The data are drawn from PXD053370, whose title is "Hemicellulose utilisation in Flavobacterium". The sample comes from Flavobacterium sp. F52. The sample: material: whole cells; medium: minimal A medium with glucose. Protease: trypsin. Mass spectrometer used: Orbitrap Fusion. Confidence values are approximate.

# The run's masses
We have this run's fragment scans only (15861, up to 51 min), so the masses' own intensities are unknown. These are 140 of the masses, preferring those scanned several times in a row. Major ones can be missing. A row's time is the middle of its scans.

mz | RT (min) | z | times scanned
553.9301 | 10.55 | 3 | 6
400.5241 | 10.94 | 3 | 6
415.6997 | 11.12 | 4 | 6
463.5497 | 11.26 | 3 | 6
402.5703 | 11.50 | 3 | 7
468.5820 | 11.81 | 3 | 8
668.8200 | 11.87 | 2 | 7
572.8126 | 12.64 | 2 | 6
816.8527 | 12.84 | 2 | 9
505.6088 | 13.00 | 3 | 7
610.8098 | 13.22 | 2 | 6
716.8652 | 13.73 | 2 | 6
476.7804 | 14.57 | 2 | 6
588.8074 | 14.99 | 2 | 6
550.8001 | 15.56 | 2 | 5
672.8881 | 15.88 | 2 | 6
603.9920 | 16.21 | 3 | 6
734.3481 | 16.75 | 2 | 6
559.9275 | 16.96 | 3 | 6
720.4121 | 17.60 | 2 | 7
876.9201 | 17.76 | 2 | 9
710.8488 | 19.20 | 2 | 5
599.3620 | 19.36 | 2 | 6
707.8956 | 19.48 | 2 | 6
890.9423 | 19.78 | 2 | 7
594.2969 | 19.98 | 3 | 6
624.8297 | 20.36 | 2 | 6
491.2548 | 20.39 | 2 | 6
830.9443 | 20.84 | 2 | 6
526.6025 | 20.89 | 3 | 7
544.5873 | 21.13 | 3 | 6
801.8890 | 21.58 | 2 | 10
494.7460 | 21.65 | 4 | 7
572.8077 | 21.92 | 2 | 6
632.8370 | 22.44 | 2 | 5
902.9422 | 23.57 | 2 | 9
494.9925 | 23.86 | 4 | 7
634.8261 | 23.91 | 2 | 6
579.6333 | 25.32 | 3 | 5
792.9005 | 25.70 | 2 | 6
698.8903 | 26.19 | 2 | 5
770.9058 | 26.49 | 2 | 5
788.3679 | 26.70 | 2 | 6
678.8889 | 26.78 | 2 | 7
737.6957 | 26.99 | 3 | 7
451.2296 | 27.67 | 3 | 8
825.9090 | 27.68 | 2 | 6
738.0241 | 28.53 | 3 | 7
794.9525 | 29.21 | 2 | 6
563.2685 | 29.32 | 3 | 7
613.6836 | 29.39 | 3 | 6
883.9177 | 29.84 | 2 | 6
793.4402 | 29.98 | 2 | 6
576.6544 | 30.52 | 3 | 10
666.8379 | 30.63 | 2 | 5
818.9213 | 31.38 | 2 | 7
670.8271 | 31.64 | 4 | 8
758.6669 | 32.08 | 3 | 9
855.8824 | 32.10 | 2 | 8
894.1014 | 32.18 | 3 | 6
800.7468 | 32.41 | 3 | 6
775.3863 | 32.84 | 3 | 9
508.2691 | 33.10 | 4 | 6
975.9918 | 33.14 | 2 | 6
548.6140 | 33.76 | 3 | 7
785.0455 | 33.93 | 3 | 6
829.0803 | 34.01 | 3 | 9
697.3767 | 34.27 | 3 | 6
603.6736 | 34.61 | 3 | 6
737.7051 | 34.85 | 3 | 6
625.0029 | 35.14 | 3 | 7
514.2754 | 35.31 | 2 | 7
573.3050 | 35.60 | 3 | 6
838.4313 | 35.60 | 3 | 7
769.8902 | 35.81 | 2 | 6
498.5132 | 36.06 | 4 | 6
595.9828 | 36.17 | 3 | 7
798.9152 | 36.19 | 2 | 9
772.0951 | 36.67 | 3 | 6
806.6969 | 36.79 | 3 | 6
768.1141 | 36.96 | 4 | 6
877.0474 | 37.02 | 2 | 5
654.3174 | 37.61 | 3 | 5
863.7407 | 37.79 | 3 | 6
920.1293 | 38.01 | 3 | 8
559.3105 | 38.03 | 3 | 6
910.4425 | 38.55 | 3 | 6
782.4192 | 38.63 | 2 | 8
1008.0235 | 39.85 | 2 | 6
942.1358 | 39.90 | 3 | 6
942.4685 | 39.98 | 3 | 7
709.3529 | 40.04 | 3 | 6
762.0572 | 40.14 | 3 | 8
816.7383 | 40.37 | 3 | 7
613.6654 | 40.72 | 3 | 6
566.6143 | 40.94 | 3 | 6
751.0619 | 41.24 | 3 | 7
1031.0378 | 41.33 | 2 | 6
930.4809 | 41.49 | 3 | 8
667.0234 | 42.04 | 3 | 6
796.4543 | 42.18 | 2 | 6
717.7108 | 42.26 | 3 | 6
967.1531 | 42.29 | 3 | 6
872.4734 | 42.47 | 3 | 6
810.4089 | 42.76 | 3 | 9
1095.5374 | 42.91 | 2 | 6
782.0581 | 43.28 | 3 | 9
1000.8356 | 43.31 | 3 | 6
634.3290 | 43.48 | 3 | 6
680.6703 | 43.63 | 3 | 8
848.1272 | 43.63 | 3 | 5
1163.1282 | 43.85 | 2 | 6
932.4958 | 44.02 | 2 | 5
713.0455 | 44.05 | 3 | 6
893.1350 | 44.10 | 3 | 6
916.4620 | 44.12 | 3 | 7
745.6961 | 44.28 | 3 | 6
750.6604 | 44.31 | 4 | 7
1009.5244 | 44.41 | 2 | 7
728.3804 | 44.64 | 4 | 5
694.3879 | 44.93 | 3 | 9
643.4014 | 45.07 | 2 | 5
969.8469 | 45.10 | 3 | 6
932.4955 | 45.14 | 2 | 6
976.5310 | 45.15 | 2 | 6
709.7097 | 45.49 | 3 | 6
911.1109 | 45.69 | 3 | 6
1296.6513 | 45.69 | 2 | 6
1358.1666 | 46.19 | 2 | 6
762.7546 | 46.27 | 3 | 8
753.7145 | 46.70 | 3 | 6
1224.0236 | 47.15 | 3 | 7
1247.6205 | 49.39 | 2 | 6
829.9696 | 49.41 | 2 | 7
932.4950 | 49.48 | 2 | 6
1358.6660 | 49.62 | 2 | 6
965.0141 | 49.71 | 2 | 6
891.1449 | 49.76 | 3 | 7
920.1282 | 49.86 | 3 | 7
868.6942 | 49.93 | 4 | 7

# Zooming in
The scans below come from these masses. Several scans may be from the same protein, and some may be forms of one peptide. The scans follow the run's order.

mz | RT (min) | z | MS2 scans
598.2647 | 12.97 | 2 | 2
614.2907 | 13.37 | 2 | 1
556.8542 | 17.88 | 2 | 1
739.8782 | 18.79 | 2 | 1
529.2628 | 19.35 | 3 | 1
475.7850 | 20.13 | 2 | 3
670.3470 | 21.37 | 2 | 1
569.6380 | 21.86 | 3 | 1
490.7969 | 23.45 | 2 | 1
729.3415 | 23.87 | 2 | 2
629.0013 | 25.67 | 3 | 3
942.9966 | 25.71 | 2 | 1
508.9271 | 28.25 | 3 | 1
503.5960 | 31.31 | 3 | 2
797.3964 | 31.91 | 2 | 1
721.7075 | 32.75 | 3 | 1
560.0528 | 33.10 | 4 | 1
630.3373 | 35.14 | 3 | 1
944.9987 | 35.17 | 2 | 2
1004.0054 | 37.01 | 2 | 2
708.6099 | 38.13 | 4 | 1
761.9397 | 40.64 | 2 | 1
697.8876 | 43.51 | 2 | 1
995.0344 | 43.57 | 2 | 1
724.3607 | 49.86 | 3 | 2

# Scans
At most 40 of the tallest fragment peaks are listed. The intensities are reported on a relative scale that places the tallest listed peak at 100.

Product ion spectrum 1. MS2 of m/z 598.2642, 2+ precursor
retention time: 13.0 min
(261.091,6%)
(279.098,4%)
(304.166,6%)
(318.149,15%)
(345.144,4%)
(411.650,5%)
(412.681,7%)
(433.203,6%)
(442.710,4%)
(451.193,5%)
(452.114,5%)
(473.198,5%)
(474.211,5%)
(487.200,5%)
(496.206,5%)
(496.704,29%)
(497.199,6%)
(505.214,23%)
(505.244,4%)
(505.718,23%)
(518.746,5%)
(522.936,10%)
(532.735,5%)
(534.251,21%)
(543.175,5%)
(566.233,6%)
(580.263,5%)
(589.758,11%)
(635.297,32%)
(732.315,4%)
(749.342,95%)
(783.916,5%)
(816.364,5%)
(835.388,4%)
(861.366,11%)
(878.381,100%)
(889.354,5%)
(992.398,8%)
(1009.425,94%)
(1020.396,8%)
Interpretation: SVMENTTEER
Confidence in the match: 0.99
Alternative assignments: none in contention
Fragment annotation: 261.091 -> internal-ME | 304.166 -> y2+ | 318.149 -> b3+ | 433.203 -> y3+ | 496.206 -> y8-H2O++ | 496.704 -> y8-NH3++ | 505.214 -> y8++ | 505.718 -> y8++ M+1 | 534.251 -> y4+ | 589.758 -> precursor-NH3++ | 635.297 -> y5+ | 732.315 -> y6-NH3+ | 749.342 -> y6+ | 861.366 -> y7-NH3+ | 878.381 -> y7+ | 992.398 -> y8-NH3+ | 1009.425 -> y8+

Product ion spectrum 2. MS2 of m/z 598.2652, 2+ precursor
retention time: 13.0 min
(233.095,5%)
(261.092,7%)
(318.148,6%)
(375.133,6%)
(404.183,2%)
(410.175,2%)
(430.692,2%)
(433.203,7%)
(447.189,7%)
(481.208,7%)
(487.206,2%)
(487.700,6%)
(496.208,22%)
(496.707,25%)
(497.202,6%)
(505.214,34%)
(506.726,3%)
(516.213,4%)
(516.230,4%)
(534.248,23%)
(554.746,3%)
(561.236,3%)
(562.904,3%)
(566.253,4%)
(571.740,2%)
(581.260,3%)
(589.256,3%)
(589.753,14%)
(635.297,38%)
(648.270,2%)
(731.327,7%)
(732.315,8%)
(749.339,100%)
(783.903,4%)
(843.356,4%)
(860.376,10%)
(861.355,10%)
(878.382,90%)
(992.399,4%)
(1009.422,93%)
The same precursor as scan 1 and at about the same time. Recurring here: scan 1's b3+, y3+, y4+, y5+, y6+, y7+, y8+ and y8++.
Interpretation: SVMENTTEER
Confidence in the match: 0.99
Alternative assignments: none in contention
Fragment annotation: 233.095 -> internal-ME-CO | 261.092 -> internal-ME | 318.148 -> b3+ | 375.133 -> internal-MEN | 430.692 -> y7-H2O++ | 433.203 -> y3+ | 447.189 -> b4+ | 496.208 -> y8-H2O++ | 496.707 -> y8-H2O++ M+1 | 505.214 -> y8++ | 534.248 -> y4+ | 554.746 -> y9++ | 561.236 -> b5+ | 589.256 -> precursor-H2O++ | 589.753 -> precursor-NH3++ | 635.297 -> y5+ | 731.327 -> y6-H2O+ | 732.315 -> y6-NH3+ | 749.339 -> y6+ | 860.376 -> y7-H2O+ | 861.355 -> y7-NH3+ | 878.382 -> y7+ | 992.399 -> y8-NH3+ | 1009.422 -> y8+

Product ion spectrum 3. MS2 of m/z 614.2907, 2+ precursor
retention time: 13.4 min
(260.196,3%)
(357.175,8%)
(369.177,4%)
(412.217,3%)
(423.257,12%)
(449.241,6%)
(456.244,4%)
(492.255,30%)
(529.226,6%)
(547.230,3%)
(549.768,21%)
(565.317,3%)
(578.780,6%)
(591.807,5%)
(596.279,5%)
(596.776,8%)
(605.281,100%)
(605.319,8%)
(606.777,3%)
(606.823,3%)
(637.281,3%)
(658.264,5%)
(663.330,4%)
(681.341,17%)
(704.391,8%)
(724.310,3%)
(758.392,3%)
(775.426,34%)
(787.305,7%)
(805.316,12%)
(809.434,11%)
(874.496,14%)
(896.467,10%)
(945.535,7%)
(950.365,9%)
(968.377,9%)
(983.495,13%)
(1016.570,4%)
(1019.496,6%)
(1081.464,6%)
Interpretation: EDSSKEEYLK
Confidence in the match: 0.99
Alternative assignments: none in contention
Fragment annotation: 260.196 -> y2+ | 423.257 -> y3+ | 492.255 -> y8++ | 529.226 -> b5-H2O+ | 547.230 -> b5+ | 549.768 -> y9++ | 605.281 -> precursor-H2O++ | 658.264 -> b6-H2O+ | 663.330 -> y5-H2O+ | 681.341 -> y5+ | 787.305 -> b7-H2O+ | 805.316 -> b7+ | 809.434 -> y6+ | 896.467 -> y7+ | 950.365 -> b8-H2O+ | 968.377 -> b8+ | 983.495 -> y8+ | 1081.464 -> b9+

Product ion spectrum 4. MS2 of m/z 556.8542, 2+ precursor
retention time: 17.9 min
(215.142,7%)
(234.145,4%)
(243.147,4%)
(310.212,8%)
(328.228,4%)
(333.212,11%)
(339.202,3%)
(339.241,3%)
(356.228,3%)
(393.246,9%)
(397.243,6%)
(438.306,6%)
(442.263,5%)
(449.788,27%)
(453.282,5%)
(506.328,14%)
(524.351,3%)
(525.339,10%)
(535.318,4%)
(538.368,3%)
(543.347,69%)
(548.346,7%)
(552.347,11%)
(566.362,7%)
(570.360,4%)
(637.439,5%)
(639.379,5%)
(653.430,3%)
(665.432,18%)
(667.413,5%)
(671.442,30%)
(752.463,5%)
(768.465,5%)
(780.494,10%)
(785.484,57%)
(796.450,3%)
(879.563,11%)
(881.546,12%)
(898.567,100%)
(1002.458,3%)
Interpretation: TILNKPIVSK
Confidence in the match: 0.99
Alternative assignments: none in contention
Fragment annotation: 234.145 -> y2+ | 310.212 -> b3-H2O+ | 333.212 -> y3+ | 356.228 -> internal-LNK | 393.246 -> y7++ | 397.243 -> internal-PIVS | 438.306 -> internal-KPIV | 442.263 -> b4+ | 449.788 -> y8++ | 453.282 -> internal-LNKP | 506.328 -> y9++ | 525.339 -> y5-H2O+ | 543.347 -> y5+ | 548.346 -> precursor-NH3++ | 552.347 -> b5-H2O+ | 570.360 -> b5+ | 653.430 -> y6-H2O+ | 667.413 -> b6+ | 671.442 -> y6+ | 768.465 -> y7-NH3+ | 780.494 -> b7+ | 785.484 -> y7+ | 879.563 -> b8+ | 881.546 -> y8-NH3+ | 898.567 -> y8+

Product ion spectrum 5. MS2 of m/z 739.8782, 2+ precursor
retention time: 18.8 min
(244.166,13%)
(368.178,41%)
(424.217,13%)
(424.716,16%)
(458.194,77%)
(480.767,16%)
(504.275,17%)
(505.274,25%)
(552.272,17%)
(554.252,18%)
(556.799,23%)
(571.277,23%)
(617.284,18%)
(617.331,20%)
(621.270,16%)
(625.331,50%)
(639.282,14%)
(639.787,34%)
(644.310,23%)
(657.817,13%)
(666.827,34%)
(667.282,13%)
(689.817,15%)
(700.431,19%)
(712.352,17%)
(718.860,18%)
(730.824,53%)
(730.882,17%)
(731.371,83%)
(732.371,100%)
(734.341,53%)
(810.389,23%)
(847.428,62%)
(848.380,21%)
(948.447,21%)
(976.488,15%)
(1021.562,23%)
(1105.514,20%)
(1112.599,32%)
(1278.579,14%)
Interpretation: RDADIYIQSGNVK
Confidence in the match: 0.50
Alternative assignments: RDADLYIQSGNVK (prob. 0.50)
The I/L forms fit the peaks equally well.
Fragment annotation, assuming the first: 424.217 -> b7++ | 458.194 -> b4+ | 504.275 -> y5+ | 554.252 -> b5-NH3+ | 571.277 -> b5+ | 657.817 -> b12-H2O++ | 666.827 -> b12++ | 730.882 -> precursor-H2O++ | 731.371 -> precursor-NH3++ | 734.341 -> b6+ | 847.428 -> b7+ | 1021.562 -> y9+

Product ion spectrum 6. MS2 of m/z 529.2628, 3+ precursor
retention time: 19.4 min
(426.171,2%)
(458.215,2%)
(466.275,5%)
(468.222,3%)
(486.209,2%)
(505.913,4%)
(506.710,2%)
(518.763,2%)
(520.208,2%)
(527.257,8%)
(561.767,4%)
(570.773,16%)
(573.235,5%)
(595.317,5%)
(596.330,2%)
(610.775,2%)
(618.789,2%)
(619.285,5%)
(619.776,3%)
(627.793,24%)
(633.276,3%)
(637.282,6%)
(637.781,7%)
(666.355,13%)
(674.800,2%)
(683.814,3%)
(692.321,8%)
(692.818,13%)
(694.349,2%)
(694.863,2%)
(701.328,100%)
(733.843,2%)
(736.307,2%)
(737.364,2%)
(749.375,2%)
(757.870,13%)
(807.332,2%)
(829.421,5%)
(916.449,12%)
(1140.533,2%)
Interpretation: ALFNSHSYAEYRK
Confidence in the match: 0.99
Alternative assignments: none in contention
Fragment annotation: 426.171 -> internal-NSHS | 466.275 -> y3+ | 486.209 -> internal-FNSH | 527.257 -> y8++ | 561.767 -> y9-H2O++ | 570.773 -> y9++ | 595.317 -> y4+ | 618.789 -> y10-H2O++ | 619.285 -> y10-NH3++ | 627.793 -> y10++ | 633.276 -> b11-H2O++ | 666.355 -> y5+ | 692.321 -> y11-H2O++ | 692.818 -> y11-NH3++ | 701.328 -> y11++ | 757.870 -> y12++ | 829.421 -> y6+ | 916.449 -> y7+ | 1140.533 -> y9+

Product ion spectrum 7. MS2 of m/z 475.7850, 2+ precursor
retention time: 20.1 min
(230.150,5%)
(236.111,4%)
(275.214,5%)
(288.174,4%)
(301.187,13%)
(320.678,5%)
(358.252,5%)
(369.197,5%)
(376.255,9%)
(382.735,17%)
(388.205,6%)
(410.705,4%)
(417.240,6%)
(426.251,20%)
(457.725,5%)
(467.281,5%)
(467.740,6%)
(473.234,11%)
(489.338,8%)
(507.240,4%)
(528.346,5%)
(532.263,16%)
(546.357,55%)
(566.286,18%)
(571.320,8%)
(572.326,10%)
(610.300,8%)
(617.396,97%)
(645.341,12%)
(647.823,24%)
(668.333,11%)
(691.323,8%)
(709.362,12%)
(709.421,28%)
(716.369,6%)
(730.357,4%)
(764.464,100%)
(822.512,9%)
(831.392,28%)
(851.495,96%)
Interpretation: VSFAGLTKK
Confidence in the match: 0.99
Alternative assignments: none in contention
Fragment annotation: 230.150 -> internal-TK | 376.255 -> y3+ | 382.735 -> y7++ | 426.251 -> y8++ | 489.338 -> y4+ | 528.346 -> y5-H2O+ | 546.357 -> y5+ | 617.396 -> y6+ | 764.464 -> y7+ | 851.495 -> y8+

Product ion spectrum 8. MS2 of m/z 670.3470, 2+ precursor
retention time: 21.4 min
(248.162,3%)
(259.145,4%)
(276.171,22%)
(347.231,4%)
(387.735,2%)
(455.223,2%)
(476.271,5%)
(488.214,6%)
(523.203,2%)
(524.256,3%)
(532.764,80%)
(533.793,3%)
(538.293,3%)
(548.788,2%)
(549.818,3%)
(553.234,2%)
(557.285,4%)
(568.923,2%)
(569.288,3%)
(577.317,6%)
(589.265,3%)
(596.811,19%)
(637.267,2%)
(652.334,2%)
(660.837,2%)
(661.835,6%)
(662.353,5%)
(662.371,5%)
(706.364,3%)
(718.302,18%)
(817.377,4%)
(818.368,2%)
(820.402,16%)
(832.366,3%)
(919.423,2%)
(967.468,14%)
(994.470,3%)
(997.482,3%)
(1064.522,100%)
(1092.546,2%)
Interpretation: FKPFNETEVTK
Confidence in the match: 0.99
Alternative assignments: none in contention
Fragment annotation: 248.162 -> y2+ | 259.145 -> b2-NH3+ | 276.171 -> b2+ | 347.231 -> y3+ | 476.271 -> y4+ | 488.214 -> internal-PFNE | 524.256 -> y9-NH3++ | 532.764 -> y9++ | 577.317 -> y5+ | 589.265 -> internal-PFNET | 596.811 -> y10++ | 661.835 -> precursor-NH3++ | 706.364 -> y6+ | 718.302 -> internal-PFNETE | 820.402 -> y7+ | 967.468 -> y8+ | 1064.522 -> y9+ | 1092.546 -> b9+

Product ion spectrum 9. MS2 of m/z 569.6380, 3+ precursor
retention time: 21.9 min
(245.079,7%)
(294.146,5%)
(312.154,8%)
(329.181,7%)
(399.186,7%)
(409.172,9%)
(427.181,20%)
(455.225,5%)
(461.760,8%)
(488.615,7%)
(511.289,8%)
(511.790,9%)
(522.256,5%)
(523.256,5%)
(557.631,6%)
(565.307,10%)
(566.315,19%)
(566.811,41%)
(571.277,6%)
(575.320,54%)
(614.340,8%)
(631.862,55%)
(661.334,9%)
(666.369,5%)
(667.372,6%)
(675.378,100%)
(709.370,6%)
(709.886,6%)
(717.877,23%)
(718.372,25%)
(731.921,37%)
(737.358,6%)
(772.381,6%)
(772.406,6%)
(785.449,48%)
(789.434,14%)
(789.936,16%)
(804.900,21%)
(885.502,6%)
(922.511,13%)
Interpretation: EDLSIQVHPNDKLAK
Confidence in the match: 0.99
Alternative assignments: none in contention
Fragment annotation: 245.079 -> b2+ | 329.181 -> internal-SIQ | 427.181 -> b4-H2O+ | 455.225 -> internal-PNDK | 461.760 -> y8++ | 511.289 -> y9++ | 511.790 -> y9++ M+1 | 566.315 -> y10-H2O++ | 566.811 -> y10-NH3++ | 575.320 -> y10++ | 631.862 -> y11++ | 666.369 -> y12-H2O++ | 675.378 -> y12++ | 731.921 -> y13++ | 785.449 -> y7+ | 789.434 -> y14++ | 789.936 -> y14++ M+1 | 922.511 -> y8+

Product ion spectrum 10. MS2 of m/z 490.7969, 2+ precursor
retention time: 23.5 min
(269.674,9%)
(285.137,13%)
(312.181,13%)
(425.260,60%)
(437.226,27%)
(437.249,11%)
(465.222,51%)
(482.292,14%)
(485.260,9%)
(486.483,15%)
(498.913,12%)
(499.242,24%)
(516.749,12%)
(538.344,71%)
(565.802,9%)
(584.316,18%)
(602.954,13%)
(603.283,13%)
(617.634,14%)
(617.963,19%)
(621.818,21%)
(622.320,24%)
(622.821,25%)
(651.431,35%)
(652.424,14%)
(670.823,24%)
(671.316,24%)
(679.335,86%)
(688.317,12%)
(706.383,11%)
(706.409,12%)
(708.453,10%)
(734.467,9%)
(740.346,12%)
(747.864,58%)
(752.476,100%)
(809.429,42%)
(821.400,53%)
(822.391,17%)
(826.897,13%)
Interpretation: EVTIILHR
Confidence in the match: 0.99
Alternative assignments: none in contention
Fragment annotation: 269.674 -> y4++ | 312.181 -> y2+ | 425.260 -> y3+ | 482.292 -> precursor-NH3++ | 538.344 -> y4+ | 651.431 -> y5+ | 734.467 -> y6-H2O+ | 752.476 -> y6+

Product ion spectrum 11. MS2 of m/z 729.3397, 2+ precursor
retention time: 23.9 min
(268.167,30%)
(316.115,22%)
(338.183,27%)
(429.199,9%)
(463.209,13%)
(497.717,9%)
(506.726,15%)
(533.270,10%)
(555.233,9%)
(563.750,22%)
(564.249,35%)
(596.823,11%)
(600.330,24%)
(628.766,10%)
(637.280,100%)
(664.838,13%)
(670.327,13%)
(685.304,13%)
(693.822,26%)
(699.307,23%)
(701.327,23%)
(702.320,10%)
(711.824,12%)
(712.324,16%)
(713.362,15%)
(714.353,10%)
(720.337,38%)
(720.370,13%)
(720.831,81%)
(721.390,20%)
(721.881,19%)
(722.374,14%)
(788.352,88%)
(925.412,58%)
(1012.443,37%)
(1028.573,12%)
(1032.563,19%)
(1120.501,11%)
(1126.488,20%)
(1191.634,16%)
Compared with scan 6, the neutral mass is about 128.10 Da lighter. Shifted by that mass, divided by the ion's charge: that scan's y3+ to 338.183 (y2+ here), y6+ to 701.327 (y5+ here), y7+ to 788.352 (y6+ here), y8++ to 463.209 (y7++ here), y9+ to 1012.443 (y8+ here).
Interpretation: ALFNSHSYAEYR
Confidence in the match: 0.99
Alternative assignments: none in contention
Fragment annotation: 338.183 -> y2+ | 463.209 -> y7++ | 497.717 -> y8-H2O++ | 506.726 -> y8++ | 533.270 -> b5+ | 555.233 -> y9-NH3++ | 563.750 -> y9++ | 628.766 -> y10-NH3++ | 637.280 -> y10++ | 670.327 -> b6+ | 685.304 -> y11-NH3++ | 693.822 -> y11++ | 701.327 -> y5+ | 720.337 -> precursor-H2O++ | 720.831 -> precursor-NH3++ | 788.352 -> y6+ | 925.412 -> y7+ | 1012.443 -> y8+ | 1120.501 -> b10+ | 1126.488 -> y9+

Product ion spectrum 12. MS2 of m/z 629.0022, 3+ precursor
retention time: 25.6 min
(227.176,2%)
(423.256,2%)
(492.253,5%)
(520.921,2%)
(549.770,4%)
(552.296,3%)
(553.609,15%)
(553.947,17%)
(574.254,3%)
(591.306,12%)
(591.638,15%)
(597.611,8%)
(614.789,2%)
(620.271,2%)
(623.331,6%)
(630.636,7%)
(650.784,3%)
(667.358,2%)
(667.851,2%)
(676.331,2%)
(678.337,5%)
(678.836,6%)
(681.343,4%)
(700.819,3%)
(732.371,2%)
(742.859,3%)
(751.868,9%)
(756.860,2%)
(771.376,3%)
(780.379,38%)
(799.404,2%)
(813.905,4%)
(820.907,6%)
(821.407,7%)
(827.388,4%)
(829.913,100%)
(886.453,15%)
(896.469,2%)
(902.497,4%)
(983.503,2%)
Relative to scan 3, the neutral mass is about 657.42 Da heavier. Shared peaks include scan 3's y3+, y5+, y7+, y8+, y8++ and y9++.
Interpretation: IIVGFKEDSSKEEYLK
Confidence in the match: 0.99
Alternative assignments: none in contention
Fragment annotation: 227.176 -> b2+ | 423.256 -> y3+ | 492.253 -> y8++ | 549.770 -> y9++ | 552.296 -> y4+ | 553.609 -> y14+++ | 553.947 -> y14+++ M+1 | 591.306 -> y15+++ | 591.638 -> y15+++ M+1 | 623.331 -> precursor-NH3+++ | 667.358 -> b12++ | 678.337 -> y11++ | 678.836 -> y11++ M+1 | 681.343 -> y5+ | 742.859 -> y12-H2O++ | 751.868 -> y12++ | 771.376 -> y13-H2O++ | 780.379 -> y13++ | 820.907 -> y14-H2O++ | 821.407 -> y14-NH3++ | 829.913 -> y14++ | 886.453 -> y15++ | 896.469 -> y7+ | 902.497 -> b8+ | 983.503 -> y8+

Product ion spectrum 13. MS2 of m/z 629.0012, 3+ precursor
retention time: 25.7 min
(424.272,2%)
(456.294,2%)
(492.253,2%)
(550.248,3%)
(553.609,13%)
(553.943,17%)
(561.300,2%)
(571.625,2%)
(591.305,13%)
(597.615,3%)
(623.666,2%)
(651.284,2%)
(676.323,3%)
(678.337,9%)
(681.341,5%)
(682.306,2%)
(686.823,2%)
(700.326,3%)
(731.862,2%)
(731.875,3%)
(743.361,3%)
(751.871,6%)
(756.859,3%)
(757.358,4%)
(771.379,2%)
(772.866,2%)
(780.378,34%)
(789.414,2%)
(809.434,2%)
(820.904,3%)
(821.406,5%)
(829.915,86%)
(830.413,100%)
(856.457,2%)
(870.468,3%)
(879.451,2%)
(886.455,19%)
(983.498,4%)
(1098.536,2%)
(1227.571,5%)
The same precursor as scan 12 and at about the same time. Shared peaks include that scan's y8++, y11++, y12++, y13++, y14++, y14+++, y15++ and y15+++.
Interpretation: IIVGFKEDSSKEEYLK
Confidence in the match: 0.99
Alternative assignments: none in contention
Fragment annotation: 492.253 -> y8++ | 550.248 -> internal-KEEY | 553.609 -> y14+++ | 553.943 -> y14+++ M+1 | 591.305 -> y15+++ | 678.337 -> y11++ | 681.341 -> y5+ | 731.875 -> b13++ | 743.361 -> y12-NH3++ | 751.871 -> y12++ | 771.379 -> y13-H2O++ | 780.378 -> y13++ | 809.434 -> y6+ | 820.904 -> y14-H2O++ | 821.406 -> y14-NH3++ | 829.915 -> y14++ | 830.413 -> y14++ M+1 | 879.451 -> y7-NH3+ | 886.455 -> y15++ | 983.498 -> y8+ | 1098.536 -> y9+ | 1227.571 -> y10+

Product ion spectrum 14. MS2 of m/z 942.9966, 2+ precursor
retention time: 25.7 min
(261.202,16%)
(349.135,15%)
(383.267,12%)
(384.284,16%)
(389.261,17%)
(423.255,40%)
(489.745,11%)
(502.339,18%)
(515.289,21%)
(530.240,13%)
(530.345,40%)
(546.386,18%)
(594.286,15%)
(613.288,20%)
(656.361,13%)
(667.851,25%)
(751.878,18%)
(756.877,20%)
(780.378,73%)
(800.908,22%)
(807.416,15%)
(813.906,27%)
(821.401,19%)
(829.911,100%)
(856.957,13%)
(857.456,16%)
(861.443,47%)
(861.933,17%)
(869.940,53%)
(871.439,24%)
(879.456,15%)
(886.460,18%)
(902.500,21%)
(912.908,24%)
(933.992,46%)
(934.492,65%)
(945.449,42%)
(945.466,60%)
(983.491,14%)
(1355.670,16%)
The same neutral mass as scan 13, at another charge and at about the same time. The peaks in common include that scan's y8+, y12++, y13++, y14++ and y15++.
Interpretation: IIVGFKEDSSKEEYLK
Confidence in the match: 0.99
Alternative assignments: none in contention
Fragment annotation: 383.267 -> b4+ | 423.255 -> y3+ | 751.878 -> y12++ | 780.378 -> y13++ | 821.401 -> y14-NH3++ | 829.911 -> y14++ | 861.443 -> b15-NH3++ | 869.940 -> b15++ | 879.456 -> y7-NH3+ | 886.460 -> y15++ | 902.500 -> b8+ | 933.992 -> precursor-H2O++ | 934.492 -> precursor-NH3++ | 983.491 -> y8+ | 1355.670 -> y11+

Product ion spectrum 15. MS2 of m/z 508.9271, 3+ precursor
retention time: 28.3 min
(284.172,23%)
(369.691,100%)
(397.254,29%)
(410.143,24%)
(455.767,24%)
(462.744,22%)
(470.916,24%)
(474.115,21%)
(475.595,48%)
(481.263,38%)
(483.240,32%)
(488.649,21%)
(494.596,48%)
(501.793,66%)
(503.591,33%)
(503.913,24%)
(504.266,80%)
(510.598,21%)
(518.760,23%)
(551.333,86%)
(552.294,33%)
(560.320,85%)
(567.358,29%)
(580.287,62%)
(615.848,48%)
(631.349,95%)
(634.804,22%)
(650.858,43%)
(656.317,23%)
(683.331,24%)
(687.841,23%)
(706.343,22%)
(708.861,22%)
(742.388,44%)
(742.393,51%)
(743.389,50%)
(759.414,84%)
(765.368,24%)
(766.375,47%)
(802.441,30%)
Interpretation: RLM[Oxidation]YWQAYLHK
Confidence in the match: 0.99
Alternative assignments: none in contention
Fragment annotation: 284.172 -> y2+ | 397.254 -> y3+ | 483.240 -> b7++ | 552.294 -> a4+ | 560.320 -> y4+ | 580.287 -> b4+ | 631.349 -> y5+ | 742.388 -> y6-NH3+ | 759.414 -> y6+ | 766.375 -> b5+

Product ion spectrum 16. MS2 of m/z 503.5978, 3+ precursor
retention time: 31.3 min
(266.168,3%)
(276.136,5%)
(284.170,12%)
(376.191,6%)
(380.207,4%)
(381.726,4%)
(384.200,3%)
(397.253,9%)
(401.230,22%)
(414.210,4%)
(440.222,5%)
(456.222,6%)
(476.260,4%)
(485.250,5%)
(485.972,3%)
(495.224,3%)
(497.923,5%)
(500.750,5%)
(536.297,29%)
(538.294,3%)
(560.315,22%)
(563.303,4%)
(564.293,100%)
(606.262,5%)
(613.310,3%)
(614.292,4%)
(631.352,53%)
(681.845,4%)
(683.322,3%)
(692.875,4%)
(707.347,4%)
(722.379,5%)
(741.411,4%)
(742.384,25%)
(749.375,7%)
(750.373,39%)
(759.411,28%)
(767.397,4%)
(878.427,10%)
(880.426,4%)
Compared with scan 15, the neutral mass is about 15.99 Da lighter. Recurring here: that scan's y2+, y3+, y4+, y5+ and y6+. Moved by the same mass: scan 15's b4+ to 564.293, b5+ to 750.373.
Interpretation: RLMYWQAYLHK
Confidence in the match: 0.99
Alternative assignments: none in contention
Fragment annotation: 284.170 -> y2+ | 380.207 -> y6++ | 384.200 -> b3-NH3+ | 397.253 -> y3+ | 401.230 -> b3+ | 414.210 -> internal-YLH | 485.250 -> internal-AYLH | 497.923 -> precursor-NH3+++ | 536.297 -> a4+ | 560.315 -> y4+ | 564.293 -> b4+ | 613.310 -> b9++ | 631.352 -> y5+ | 681.845 -> b10++ | 722.379 -> a5+ | 742.384 -> y6-NH3+ | 750.373 -> b5+ | 759.411 -> y6+ | 878.427 -> b6+

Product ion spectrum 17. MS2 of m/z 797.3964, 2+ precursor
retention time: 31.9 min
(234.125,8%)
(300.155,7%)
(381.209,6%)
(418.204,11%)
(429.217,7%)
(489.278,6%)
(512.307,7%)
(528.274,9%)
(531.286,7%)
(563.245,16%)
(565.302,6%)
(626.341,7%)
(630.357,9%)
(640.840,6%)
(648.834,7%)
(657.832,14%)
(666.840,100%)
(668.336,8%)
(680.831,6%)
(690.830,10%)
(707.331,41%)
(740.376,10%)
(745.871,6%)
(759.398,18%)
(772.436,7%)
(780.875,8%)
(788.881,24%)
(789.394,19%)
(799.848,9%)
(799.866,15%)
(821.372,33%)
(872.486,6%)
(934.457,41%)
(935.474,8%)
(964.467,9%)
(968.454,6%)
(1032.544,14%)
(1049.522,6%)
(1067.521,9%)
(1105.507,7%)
Interpretation: NFPTTVLNPGENYK
Confidence in the match: 0.90
Alternative assignments: none in contention
Fragment annotation: 234.125 -> a2+ | 300.155 -> internal-PTT | 512.307 -> internal-PTTVL | 657.832 -> y12-H2O++ | 666.840 -> y12++ | 707.331 -> y6+ | 740.376 -> y13++ | 788.881 -> precursor-NH3++ | 821.372 -> y7+ | 934.457 -> y8+

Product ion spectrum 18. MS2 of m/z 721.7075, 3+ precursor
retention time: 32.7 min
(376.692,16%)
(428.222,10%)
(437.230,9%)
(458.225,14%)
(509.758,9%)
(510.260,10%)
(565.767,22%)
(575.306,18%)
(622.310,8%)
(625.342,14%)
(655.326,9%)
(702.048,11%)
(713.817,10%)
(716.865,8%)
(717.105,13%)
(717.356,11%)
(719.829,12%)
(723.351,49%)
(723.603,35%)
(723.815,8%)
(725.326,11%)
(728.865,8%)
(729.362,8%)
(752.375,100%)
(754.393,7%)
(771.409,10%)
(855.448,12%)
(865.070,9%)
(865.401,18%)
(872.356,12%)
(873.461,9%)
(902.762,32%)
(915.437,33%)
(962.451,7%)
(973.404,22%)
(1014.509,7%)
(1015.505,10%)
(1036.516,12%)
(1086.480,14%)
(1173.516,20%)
Interpretation: RISQMGLSYLVYPGANHTR
Confidence in the match: 0.90
Alternative assignments: none in contention
Fragment annotation: 376.692 -> y7++ | 428.222 -> b8-H2O++ | 437.230 -> b8++ | 458.225 -> y8++ | 509.758 -> b9-H2O++ | 510.260 -> b9-H2O++ M+1 | 575.306 -> b10++ | 655.326 -> y6+ | 752.375 -> y7+ | 855.448 -> b8-H2O+ | 873.461 -> b8+ | 915.437 -> y8+ | 1014.509 -> y9+ | 1015.505 -> y9+ M+1 | 1036.516 -> b9+

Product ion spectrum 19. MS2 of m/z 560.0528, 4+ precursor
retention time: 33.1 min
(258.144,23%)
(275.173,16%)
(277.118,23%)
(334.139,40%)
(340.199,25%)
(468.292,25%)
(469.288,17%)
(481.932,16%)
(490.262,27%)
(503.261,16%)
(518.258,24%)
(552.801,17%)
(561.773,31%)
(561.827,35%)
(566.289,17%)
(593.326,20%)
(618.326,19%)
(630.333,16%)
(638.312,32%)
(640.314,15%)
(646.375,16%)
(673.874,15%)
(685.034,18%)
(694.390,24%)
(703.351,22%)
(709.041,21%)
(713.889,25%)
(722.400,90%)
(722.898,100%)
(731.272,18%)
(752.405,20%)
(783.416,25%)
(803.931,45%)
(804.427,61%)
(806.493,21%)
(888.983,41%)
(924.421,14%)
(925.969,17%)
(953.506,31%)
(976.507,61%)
Interpretation: IAFQ[Deamidated]GLYPNKKPQLTFDQK
Confidence in the match: 0.95
Alternative assignments: none in contention
Fragment annotation: 258.144 -> y2-NH3+ | 275.173 -> y2+ | 334.139 -> internal-FQ[Deamidated]G | 340.199 -> internal-PNK | 468.292 -> internal-PNKK | 481.932 -> y12+++ | 490.262 -> a5+ | 503.261 -> internal-YPNK | 518.258 -> b5+ | 552.801 -> y9++ | 638.312 -> y5+ | 673.874 -> y11++ | 685.034 -> y17+++ | 713.889 -> y12-NH3++ | 722.400 -> y12++ | 722.898 -> y12++ M+1 | 803.931 -> y13++ | 804.427 -> y13++ M+1 | 888.983 -> y15++ | 953.506 -> y16++ | 976.507 -> y8+

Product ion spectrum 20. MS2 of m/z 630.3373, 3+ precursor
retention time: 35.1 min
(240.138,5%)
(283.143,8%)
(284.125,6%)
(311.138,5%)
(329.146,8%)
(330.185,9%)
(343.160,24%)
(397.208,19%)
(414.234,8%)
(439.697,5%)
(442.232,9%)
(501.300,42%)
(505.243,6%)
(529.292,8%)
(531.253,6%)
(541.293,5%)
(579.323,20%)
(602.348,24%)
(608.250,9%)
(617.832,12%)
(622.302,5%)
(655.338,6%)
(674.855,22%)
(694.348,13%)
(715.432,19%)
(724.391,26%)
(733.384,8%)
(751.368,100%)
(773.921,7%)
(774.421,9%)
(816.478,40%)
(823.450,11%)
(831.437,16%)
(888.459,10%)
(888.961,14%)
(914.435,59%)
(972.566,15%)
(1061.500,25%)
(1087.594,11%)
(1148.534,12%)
Interpretation: LNDVVNFDGVTLTPEKK
Confidence in the match: 0.99
Alternative assignments: none in contention
Fragment annotation: 329.146 -> internal-NDV | 343.160 -> b3+ | 414.234 -> a4+ | 442.232 -> b4+ | 501.300 -> y4+ | 541.293 -> b5+ | 602.348 -> y5+ | 617.832 -> y11++ | 655.338 -> b6+ | 674.855 -> y12++ | 715.432 -> y6+ | 724.391 -> y13++ | 773.921 -> y14++ | 774.421 -> y14++ M+1 | 816.478 -> y7+ | 831.437 -> y15++ | 888.459 -> y16++ | 888.961 -> y16++ M+1 | 972.566 -> y9+ | 1087.594 -> y10+
Probable co-eluting peptide: LSFYGDLQYR, 2+, precursor 631.31. Ions: 579.323 -> y4+ | 694.348 -> y5+ | 751.368 -> y6+ | 914.435 -> y7+ | 1061.500 -> y8+ | 1148.534 -> y9+

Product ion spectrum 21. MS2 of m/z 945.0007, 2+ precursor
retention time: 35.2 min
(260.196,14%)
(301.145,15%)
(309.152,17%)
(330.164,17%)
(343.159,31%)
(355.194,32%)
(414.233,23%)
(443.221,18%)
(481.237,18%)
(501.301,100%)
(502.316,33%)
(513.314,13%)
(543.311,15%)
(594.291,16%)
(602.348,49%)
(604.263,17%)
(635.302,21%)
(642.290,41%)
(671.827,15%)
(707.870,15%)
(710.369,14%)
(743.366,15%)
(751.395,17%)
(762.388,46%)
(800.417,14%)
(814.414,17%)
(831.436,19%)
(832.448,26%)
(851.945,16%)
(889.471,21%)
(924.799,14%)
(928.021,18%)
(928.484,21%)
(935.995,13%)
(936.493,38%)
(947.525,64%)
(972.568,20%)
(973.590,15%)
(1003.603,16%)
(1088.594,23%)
Same neutral mass as scan 20, at another charge and at about the same time. Recurring here: scan 20's b3+, y4+, y5+, y9+ and y15++.
Interpretation: LNDVVNFDGVTLTPEKK
Confidence in the match: 0.90
Alternative assignments: none in contention
Fragment annotation: 343.159 -> b3+ | 355.194 -> internal-PEK | 501.301 -> y4+ | 602.348 -> y5+ | 831.436 -> y15++ | 935.995 -> precursor-H2O++ | 936.493 -> precursor-NH3++ | 972.568 -> y9+

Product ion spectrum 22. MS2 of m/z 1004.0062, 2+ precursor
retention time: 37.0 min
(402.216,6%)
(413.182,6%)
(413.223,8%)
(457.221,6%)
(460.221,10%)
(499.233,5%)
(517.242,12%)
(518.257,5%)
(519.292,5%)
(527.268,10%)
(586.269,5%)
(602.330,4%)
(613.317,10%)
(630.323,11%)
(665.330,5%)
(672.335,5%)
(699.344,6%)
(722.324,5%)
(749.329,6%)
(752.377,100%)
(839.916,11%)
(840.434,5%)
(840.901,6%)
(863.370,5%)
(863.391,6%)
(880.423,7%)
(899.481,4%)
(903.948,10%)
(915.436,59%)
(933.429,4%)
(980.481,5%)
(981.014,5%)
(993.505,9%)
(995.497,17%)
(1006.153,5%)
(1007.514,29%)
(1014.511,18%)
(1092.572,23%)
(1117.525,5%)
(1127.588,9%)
Against scan 18, this peptide measures about 156.10 Da lighter. Recurring here: scan 18's y7+, y8+ and y9+. Shifted by that mass: scan 18's b9+ to 880.423 (b8+ here).
Interpretation: ISQMGLSYLVYPGANHTR
Confidence in the match: 0.99
Alternative assignments: none in contention
Fragment annotation: 413.223 -> y3+ | 460.221 -> b4+ | 499.233 -> b5-H2O+ | 517.242 -> b5+ | 527.268 -> y4+ | 602.330 -> a6+ | 630.323 -> b6+ | 699.344 -> b7-H2O+ | 752.377 -> y7+ | 839.916 -> y15++ | 863.391 -> b8-NH3+ | 880.423 -> b8+ | 903.948 -> y16++ | 915.436 -> y8+ | 993.505 -> b9+ | 995.497 -> precursor-NH3++ | 1014.511 -> y9+ | 1092.572 -> b10+ | 1127.588 -> y10+

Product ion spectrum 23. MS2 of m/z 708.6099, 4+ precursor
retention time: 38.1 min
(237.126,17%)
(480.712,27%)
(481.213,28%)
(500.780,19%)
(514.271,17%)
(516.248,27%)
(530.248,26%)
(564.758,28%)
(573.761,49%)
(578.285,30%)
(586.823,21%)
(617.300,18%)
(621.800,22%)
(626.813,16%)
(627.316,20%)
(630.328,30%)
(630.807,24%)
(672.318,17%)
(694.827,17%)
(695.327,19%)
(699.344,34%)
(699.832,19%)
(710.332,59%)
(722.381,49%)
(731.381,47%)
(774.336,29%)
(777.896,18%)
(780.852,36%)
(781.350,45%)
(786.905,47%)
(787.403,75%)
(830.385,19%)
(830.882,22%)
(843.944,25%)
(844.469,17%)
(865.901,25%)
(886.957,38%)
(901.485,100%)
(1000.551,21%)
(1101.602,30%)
Interpretation: YTKDHEWVSIEGDVATVGITHFAQK
Confidence in the match: 0.90
Alternative assignments: none in contention
Fragment annotation: 237.126 -> a2+ | 480.712 -> b7++ | 481.213 -> b7++ M+1 | 500.780 -> y9++ | 530.248 -> b8++ | 564.758 -> b9-H2O++ | 573.761 -> b9++ | 586.823 -> y11++ | 621.800 -> b10-NH3++ | 630.328 -> y5+ | 694.827 -> b11++ | 695.327 -> b11++ M+1 | 722.381 -> y14++ | 731.381 -> y6+ | 774.336 -> b6+ | 777.896 -> y15-H2O++ | 780.852 -> b13++ | 781.350 -> b13++ M+1 | 786.905 -> y15++ | 787.403 -> y15++ M+1 | 830.385 -> b14++ | 830.882 -> b14++ M+1 | 844.469 -> y7+ | 865.901 -> b15++ | 886.957 -> y17++ | 901.485 -> y8+ | 1000.551 -> y9+ | 1101.602 -> y10+

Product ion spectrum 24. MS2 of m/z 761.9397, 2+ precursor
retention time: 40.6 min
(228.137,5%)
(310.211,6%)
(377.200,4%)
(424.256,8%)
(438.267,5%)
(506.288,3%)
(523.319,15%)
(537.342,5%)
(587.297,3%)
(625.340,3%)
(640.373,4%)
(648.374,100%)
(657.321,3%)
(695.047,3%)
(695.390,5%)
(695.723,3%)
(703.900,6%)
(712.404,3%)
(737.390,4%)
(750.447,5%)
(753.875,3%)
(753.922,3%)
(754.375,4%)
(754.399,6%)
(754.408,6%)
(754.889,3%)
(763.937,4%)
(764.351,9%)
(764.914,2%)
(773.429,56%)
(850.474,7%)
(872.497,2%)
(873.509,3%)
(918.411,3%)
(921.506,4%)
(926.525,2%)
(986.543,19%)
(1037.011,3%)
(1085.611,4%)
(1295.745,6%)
Interpretation: VQPLVNVPVSLAMR
Confidence in the match: 0.99
Alternative assignments: none in contention
Fragment annotation: 228.137 -> b2+ | 310.211 -> internal-PLV | 377.200 -> y3+ | 424.256 -> internal-PLVN | 438.267 -> b4+ | 523.319 -> internal-PLVNV | 537.342 -> b5+ | 648.374 -> y12++ | 703.900 -> y13-NH3++ | 712.404 -> y13++ | 750.447 -> b7+ | 773.429 -> y7+ | 872.497 -> y8+ | 986.543 -> y9+ | 1085.611 -> y10+ | 1295.745 -> y12+

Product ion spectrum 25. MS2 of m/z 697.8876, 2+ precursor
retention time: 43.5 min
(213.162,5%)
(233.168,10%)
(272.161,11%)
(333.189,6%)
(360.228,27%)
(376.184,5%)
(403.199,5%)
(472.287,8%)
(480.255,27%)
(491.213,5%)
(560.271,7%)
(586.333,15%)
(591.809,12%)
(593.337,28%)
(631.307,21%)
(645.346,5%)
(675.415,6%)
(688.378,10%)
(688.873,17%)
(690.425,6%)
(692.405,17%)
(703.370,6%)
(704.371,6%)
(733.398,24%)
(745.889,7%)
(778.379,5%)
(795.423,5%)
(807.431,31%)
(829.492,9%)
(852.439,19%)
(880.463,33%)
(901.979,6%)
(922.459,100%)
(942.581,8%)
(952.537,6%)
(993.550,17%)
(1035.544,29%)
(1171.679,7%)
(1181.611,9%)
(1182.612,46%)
Interpretation: VIFIDDVLFTGR
Confidence in the match: 0.99
Alternative assignments: none in contention
Fragment annotation: 213.162 -> b2+ | 333.189 -> y3+ | 360.228 -> b3+ | 376.184 -> internal-FID | 480.255 -> y4+ | 491.213 -> internal-FIDD | 591.809 -> y10++ | 593.337 -> y5+ | 688.873 -> precursor-H2O++ | 692.405 -> y6+ | 703.370 -> b6+ | 807.431 -> y7+ | 922.459 -> y8+ | 1035.544 -> y9+ | 1182.612 -> y10+
Probable co-eluting peptide: TLGMLFFNPSLR, 2+, precursor 698.38. Ions: 272.161 -> b3+ | 403.199 -> b4+ | 472.287 -> y4+ | 586.333 -> y5+ | 733.398 -> y6+ | 880.463 -> y7+ | 993.550 -> y8+ | 1181.611 -> y10+

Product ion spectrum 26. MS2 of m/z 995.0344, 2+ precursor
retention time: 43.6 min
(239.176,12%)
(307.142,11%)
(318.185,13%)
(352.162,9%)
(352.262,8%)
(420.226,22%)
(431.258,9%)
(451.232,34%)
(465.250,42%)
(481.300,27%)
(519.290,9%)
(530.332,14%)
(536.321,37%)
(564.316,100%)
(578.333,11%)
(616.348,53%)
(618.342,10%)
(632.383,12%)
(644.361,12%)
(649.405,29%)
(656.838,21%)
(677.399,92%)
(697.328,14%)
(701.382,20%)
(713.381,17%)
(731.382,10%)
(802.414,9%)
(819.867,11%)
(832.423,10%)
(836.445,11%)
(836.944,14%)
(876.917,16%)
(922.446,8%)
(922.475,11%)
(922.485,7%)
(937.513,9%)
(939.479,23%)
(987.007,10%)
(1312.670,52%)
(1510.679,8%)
Interpretation: LGFFVLPYIHADPVLC[Carbamidomethyl]K
Confidence in the match: 0.99
Alternative assignments: none in contention
Fragment annotation: 307.142 -> y2+ | 318.185 -> b3+ | 352.162 -> internal-GFF | 420.226 -> y3+ | 451.232 -> internal-GFFV | 465.250 -> b4+ | 519.290 -> y4+ | 536.321 -> a5+ | 564.316 -> b5+ | 616.348 -> y5+ | 649.405 -> a6+ | 656.838 -> y11++ | 677.399 -> b6+ | 697.328 -> internal-PYIHAD | 713.381 -> y12++ | 731.382 -> y6+ | 802.414 -> y7+ | 836.445 -> y14++ | 836.944 -> y14++ M+1 | 922.446 -> y8-NH3+ | 937.513 -> b8+ | 939.479 -> y8+ | 1312.670 -> y11+

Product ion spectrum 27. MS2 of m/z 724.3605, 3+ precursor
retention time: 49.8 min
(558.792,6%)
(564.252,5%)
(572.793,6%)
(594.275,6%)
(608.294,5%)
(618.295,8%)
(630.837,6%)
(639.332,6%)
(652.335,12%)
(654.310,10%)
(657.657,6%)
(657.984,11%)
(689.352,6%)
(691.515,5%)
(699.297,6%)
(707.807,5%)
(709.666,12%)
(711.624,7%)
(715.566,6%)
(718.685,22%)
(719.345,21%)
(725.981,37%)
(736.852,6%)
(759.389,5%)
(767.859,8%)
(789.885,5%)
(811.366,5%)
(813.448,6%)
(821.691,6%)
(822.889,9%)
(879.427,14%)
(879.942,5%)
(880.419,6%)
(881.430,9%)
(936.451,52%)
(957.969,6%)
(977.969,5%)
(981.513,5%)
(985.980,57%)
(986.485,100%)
Interpretation: TVVNLTQHSYFNLSGDFTK
Confidence in the match: 0.90
Alternative assignments: none in contention
Fragment annotation: 654.310 -> y6+ | 657.657 -> y17+++ | 718.685 -> precursor-NH3+++ | 759.389 -> b13++ | 822.889 -> y14++ | 879.427 -> y15++ | 880.419 -> b16-NH3++ | 881.430 -> y8+ | 936.451 -> y16++ | 985.980 -> y17++ | 986.485 -> y17++ M+1

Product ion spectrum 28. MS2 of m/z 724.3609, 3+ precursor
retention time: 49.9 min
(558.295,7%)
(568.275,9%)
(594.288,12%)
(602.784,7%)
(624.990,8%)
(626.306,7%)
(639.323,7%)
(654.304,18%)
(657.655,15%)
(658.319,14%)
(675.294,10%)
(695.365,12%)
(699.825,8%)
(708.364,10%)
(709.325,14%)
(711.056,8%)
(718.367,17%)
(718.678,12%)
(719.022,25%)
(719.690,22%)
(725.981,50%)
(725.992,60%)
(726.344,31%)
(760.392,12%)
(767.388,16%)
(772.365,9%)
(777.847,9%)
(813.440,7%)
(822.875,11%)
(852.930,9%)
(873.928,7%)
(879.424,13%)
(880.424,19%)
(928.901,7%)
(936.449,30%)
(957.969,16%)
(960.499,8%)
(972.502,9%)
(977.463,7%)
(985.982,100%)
The same precursor as scan 27 and at about the same time. Shared peaks include scan 27's y6+, y14++, y15++, y16++, y17++ and y17+++.
Interpretation: TVVNLTQHSYFNLSGDFTK
Confidence in the match: 0.90
Alternative assignments: none in contention
Fragment annotation: 654.304 -> y6+ | 657.655 -> y17+++ | 699.825 -> y12-NH3++ | 718.367 -> precursor-H2O+++ | 718.678 -> precursor-NH3+++ | 767.388 -> y7+ | 772.365 -> y13++ | 822.875 -> y14++ | 879.424 -> y15++ | 880.424 -> b16-NH3++ | 936.449 -> y16++ | 977.463 -> y17-NH3++ | 985.982 -> y17++

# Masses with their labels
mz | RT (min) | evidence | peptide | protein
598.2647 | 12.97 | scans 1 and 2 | SVMENTTEER | Lipoprotein (A0AAC9D583)
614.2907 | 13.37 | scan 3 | EDSSKEEYLK | Phosphohexomutase (A0A444VSL6)
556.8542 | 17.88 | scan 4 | TILNKPIVSK | Phosphohexomutase (A0A444VSL6)
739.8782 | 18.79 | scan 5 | RDADIYIQSGNVK (I or L uncertain) | 23S rRNA pseudouridine2605 synthase (A0AAC9CY90)
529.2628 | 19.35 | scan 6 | ALFNSHSYAEYRK | Thioredoxin (A0AAC9CZI5)
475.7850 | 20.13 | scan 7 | VSFAGLTKK | 23S rRNA pseudouridine2605 synthase (A0AAC9CY90)
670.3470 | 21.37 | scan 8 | FKPFNETEVTK | Lipoprotein (A0AAC9D583)
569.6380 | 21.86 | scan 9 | EDLSIQVHPNDKLAK | Phosphohexomutase (A0A444VSL6)
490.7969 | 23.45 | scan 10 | EVTIILHR | Pyrimidine operon attenuation protein / uracil phosphoribosyltransferase (A0ABY0LSH3)
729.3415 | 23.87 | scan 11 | ALFNSHSYAEYR | Thioredoxin (A0AAC9CZI5)
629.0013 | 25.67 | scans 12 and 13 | IIVGFKEDSSKEEYLK | Phosphohexomutase (A0A444VSL6)
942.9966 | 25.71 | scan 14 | IIVGFKEDSSKEEYLK | Phosphohexomutase (A0A444VSL6)
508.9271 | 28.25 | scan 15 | RLM[Oxidation]YWQAYLHK | HD domain-containing protein (A0ABY0LNK8)
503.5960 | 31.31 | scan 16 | RLMYWQAYLHK | HD domain-containing protein (A0ABY0LNK8)
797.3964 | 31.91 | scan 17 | NFPTTVLNPGENYK | Aldose 1-epimerase (A0ABY0LB78)
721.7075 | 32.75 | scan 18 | RISQMGLSYLVYPGANHTR | HD domain-containing protein (A0ABY0LNK8)
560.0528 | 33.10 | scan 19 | IAFQ[Deamidated]GLYPNKKPQLTFDQK | -
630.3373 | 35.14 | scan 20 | LNDVVNFDGVTLTPEKK | 23S rRNA pseudouridine2605 synthase (A0AAC9CY90)
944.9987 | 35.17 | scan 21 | LNDVVNFDGVTLTPEKK | 23S rRNA pseudouridine2605 synthase (A0AAC9CY90)
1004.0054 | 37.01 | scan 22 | ISQMGLSYLVYPGANHTR | HD domain-containing protein (A0ABY0LNK8)
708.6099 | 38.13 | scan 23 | YTKDHEWVSIEGDVATVGITHFAQK | gcvH
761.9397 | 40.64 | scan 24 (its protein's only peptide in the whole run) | VQPLVNVPVSLAMR | hemH (rests on one peptide)
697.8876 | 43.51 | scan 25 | VIFIDDVLFTGR | Pyrimidine operon attenuation protein / uracil phosphoribosyltransferase (A0ABY0LSH3)
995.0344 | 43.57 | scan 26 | LGFFVLPYIHADPVLC[Carbamidomethyl]K | -
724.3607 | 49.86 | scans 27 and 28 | TVVNLTQHSYFNLSGDFTK | Aldose 1-epimerase (A0ABY0LB78)

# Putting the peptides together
- Scans 1, 2 and 8: 2 peptides of Lipoprotein (BB050_03710, A0AAC9D583, Flavobacterium anhuiense). These scans cover residues 62-82 of its 158 residues.
- Scans 3, 4, 9, 12, 13 and 14: 4 peptides of Phosphohexomutase (NU08_4374, A0A444VSL6, Flavobacterium anhuiense). These scans cover residues 26-35, 98-112 and 135-150 of its 322 residues.
- Scans 5, 7, 20 and 21: 3 peptides of 23S rRNA pseudouridine2605 synthase (rluF_1, A0AAC9CY90, Flavobacterium anhuiense). These scans cover residues 85-97, 112-128 and 273-281 of its 302 residues.
- Scans 6 and 11: 2 peptides of Thioredoxin (BB050_01948, A0AAC9CZI5, Flavobacterium anhuiense). These scans cover residues 8-20 of its 205 residues.
- Scans 10 and 25: 2 peptides of Pyrimidine operon attenuation protein / uracil phosphoribosyltransferase (SAMN02927916_2551, A0ABY0LSH3, Flavobacterium anhuiense). These scans cover residues 11-18 and 99-110 of its 179 residues.
- Scans 15, 16, 18 and 22: 3 peptides of HD domain-containing protein (SAMN02927916_2075, A0ABY0LNK8, Flavobacterium anhuiense). These scans cover residues 39-57 and 217-227 of its 409 residues.
- Scans 17, 27 and 28: 2 peptides of Aldose 1-epimerase (SAMN02927916_0787, A0ABY0LB78, Flavobacterium anhuiense). These scans cover residues 214-232 and 370-383 of its 394 residues.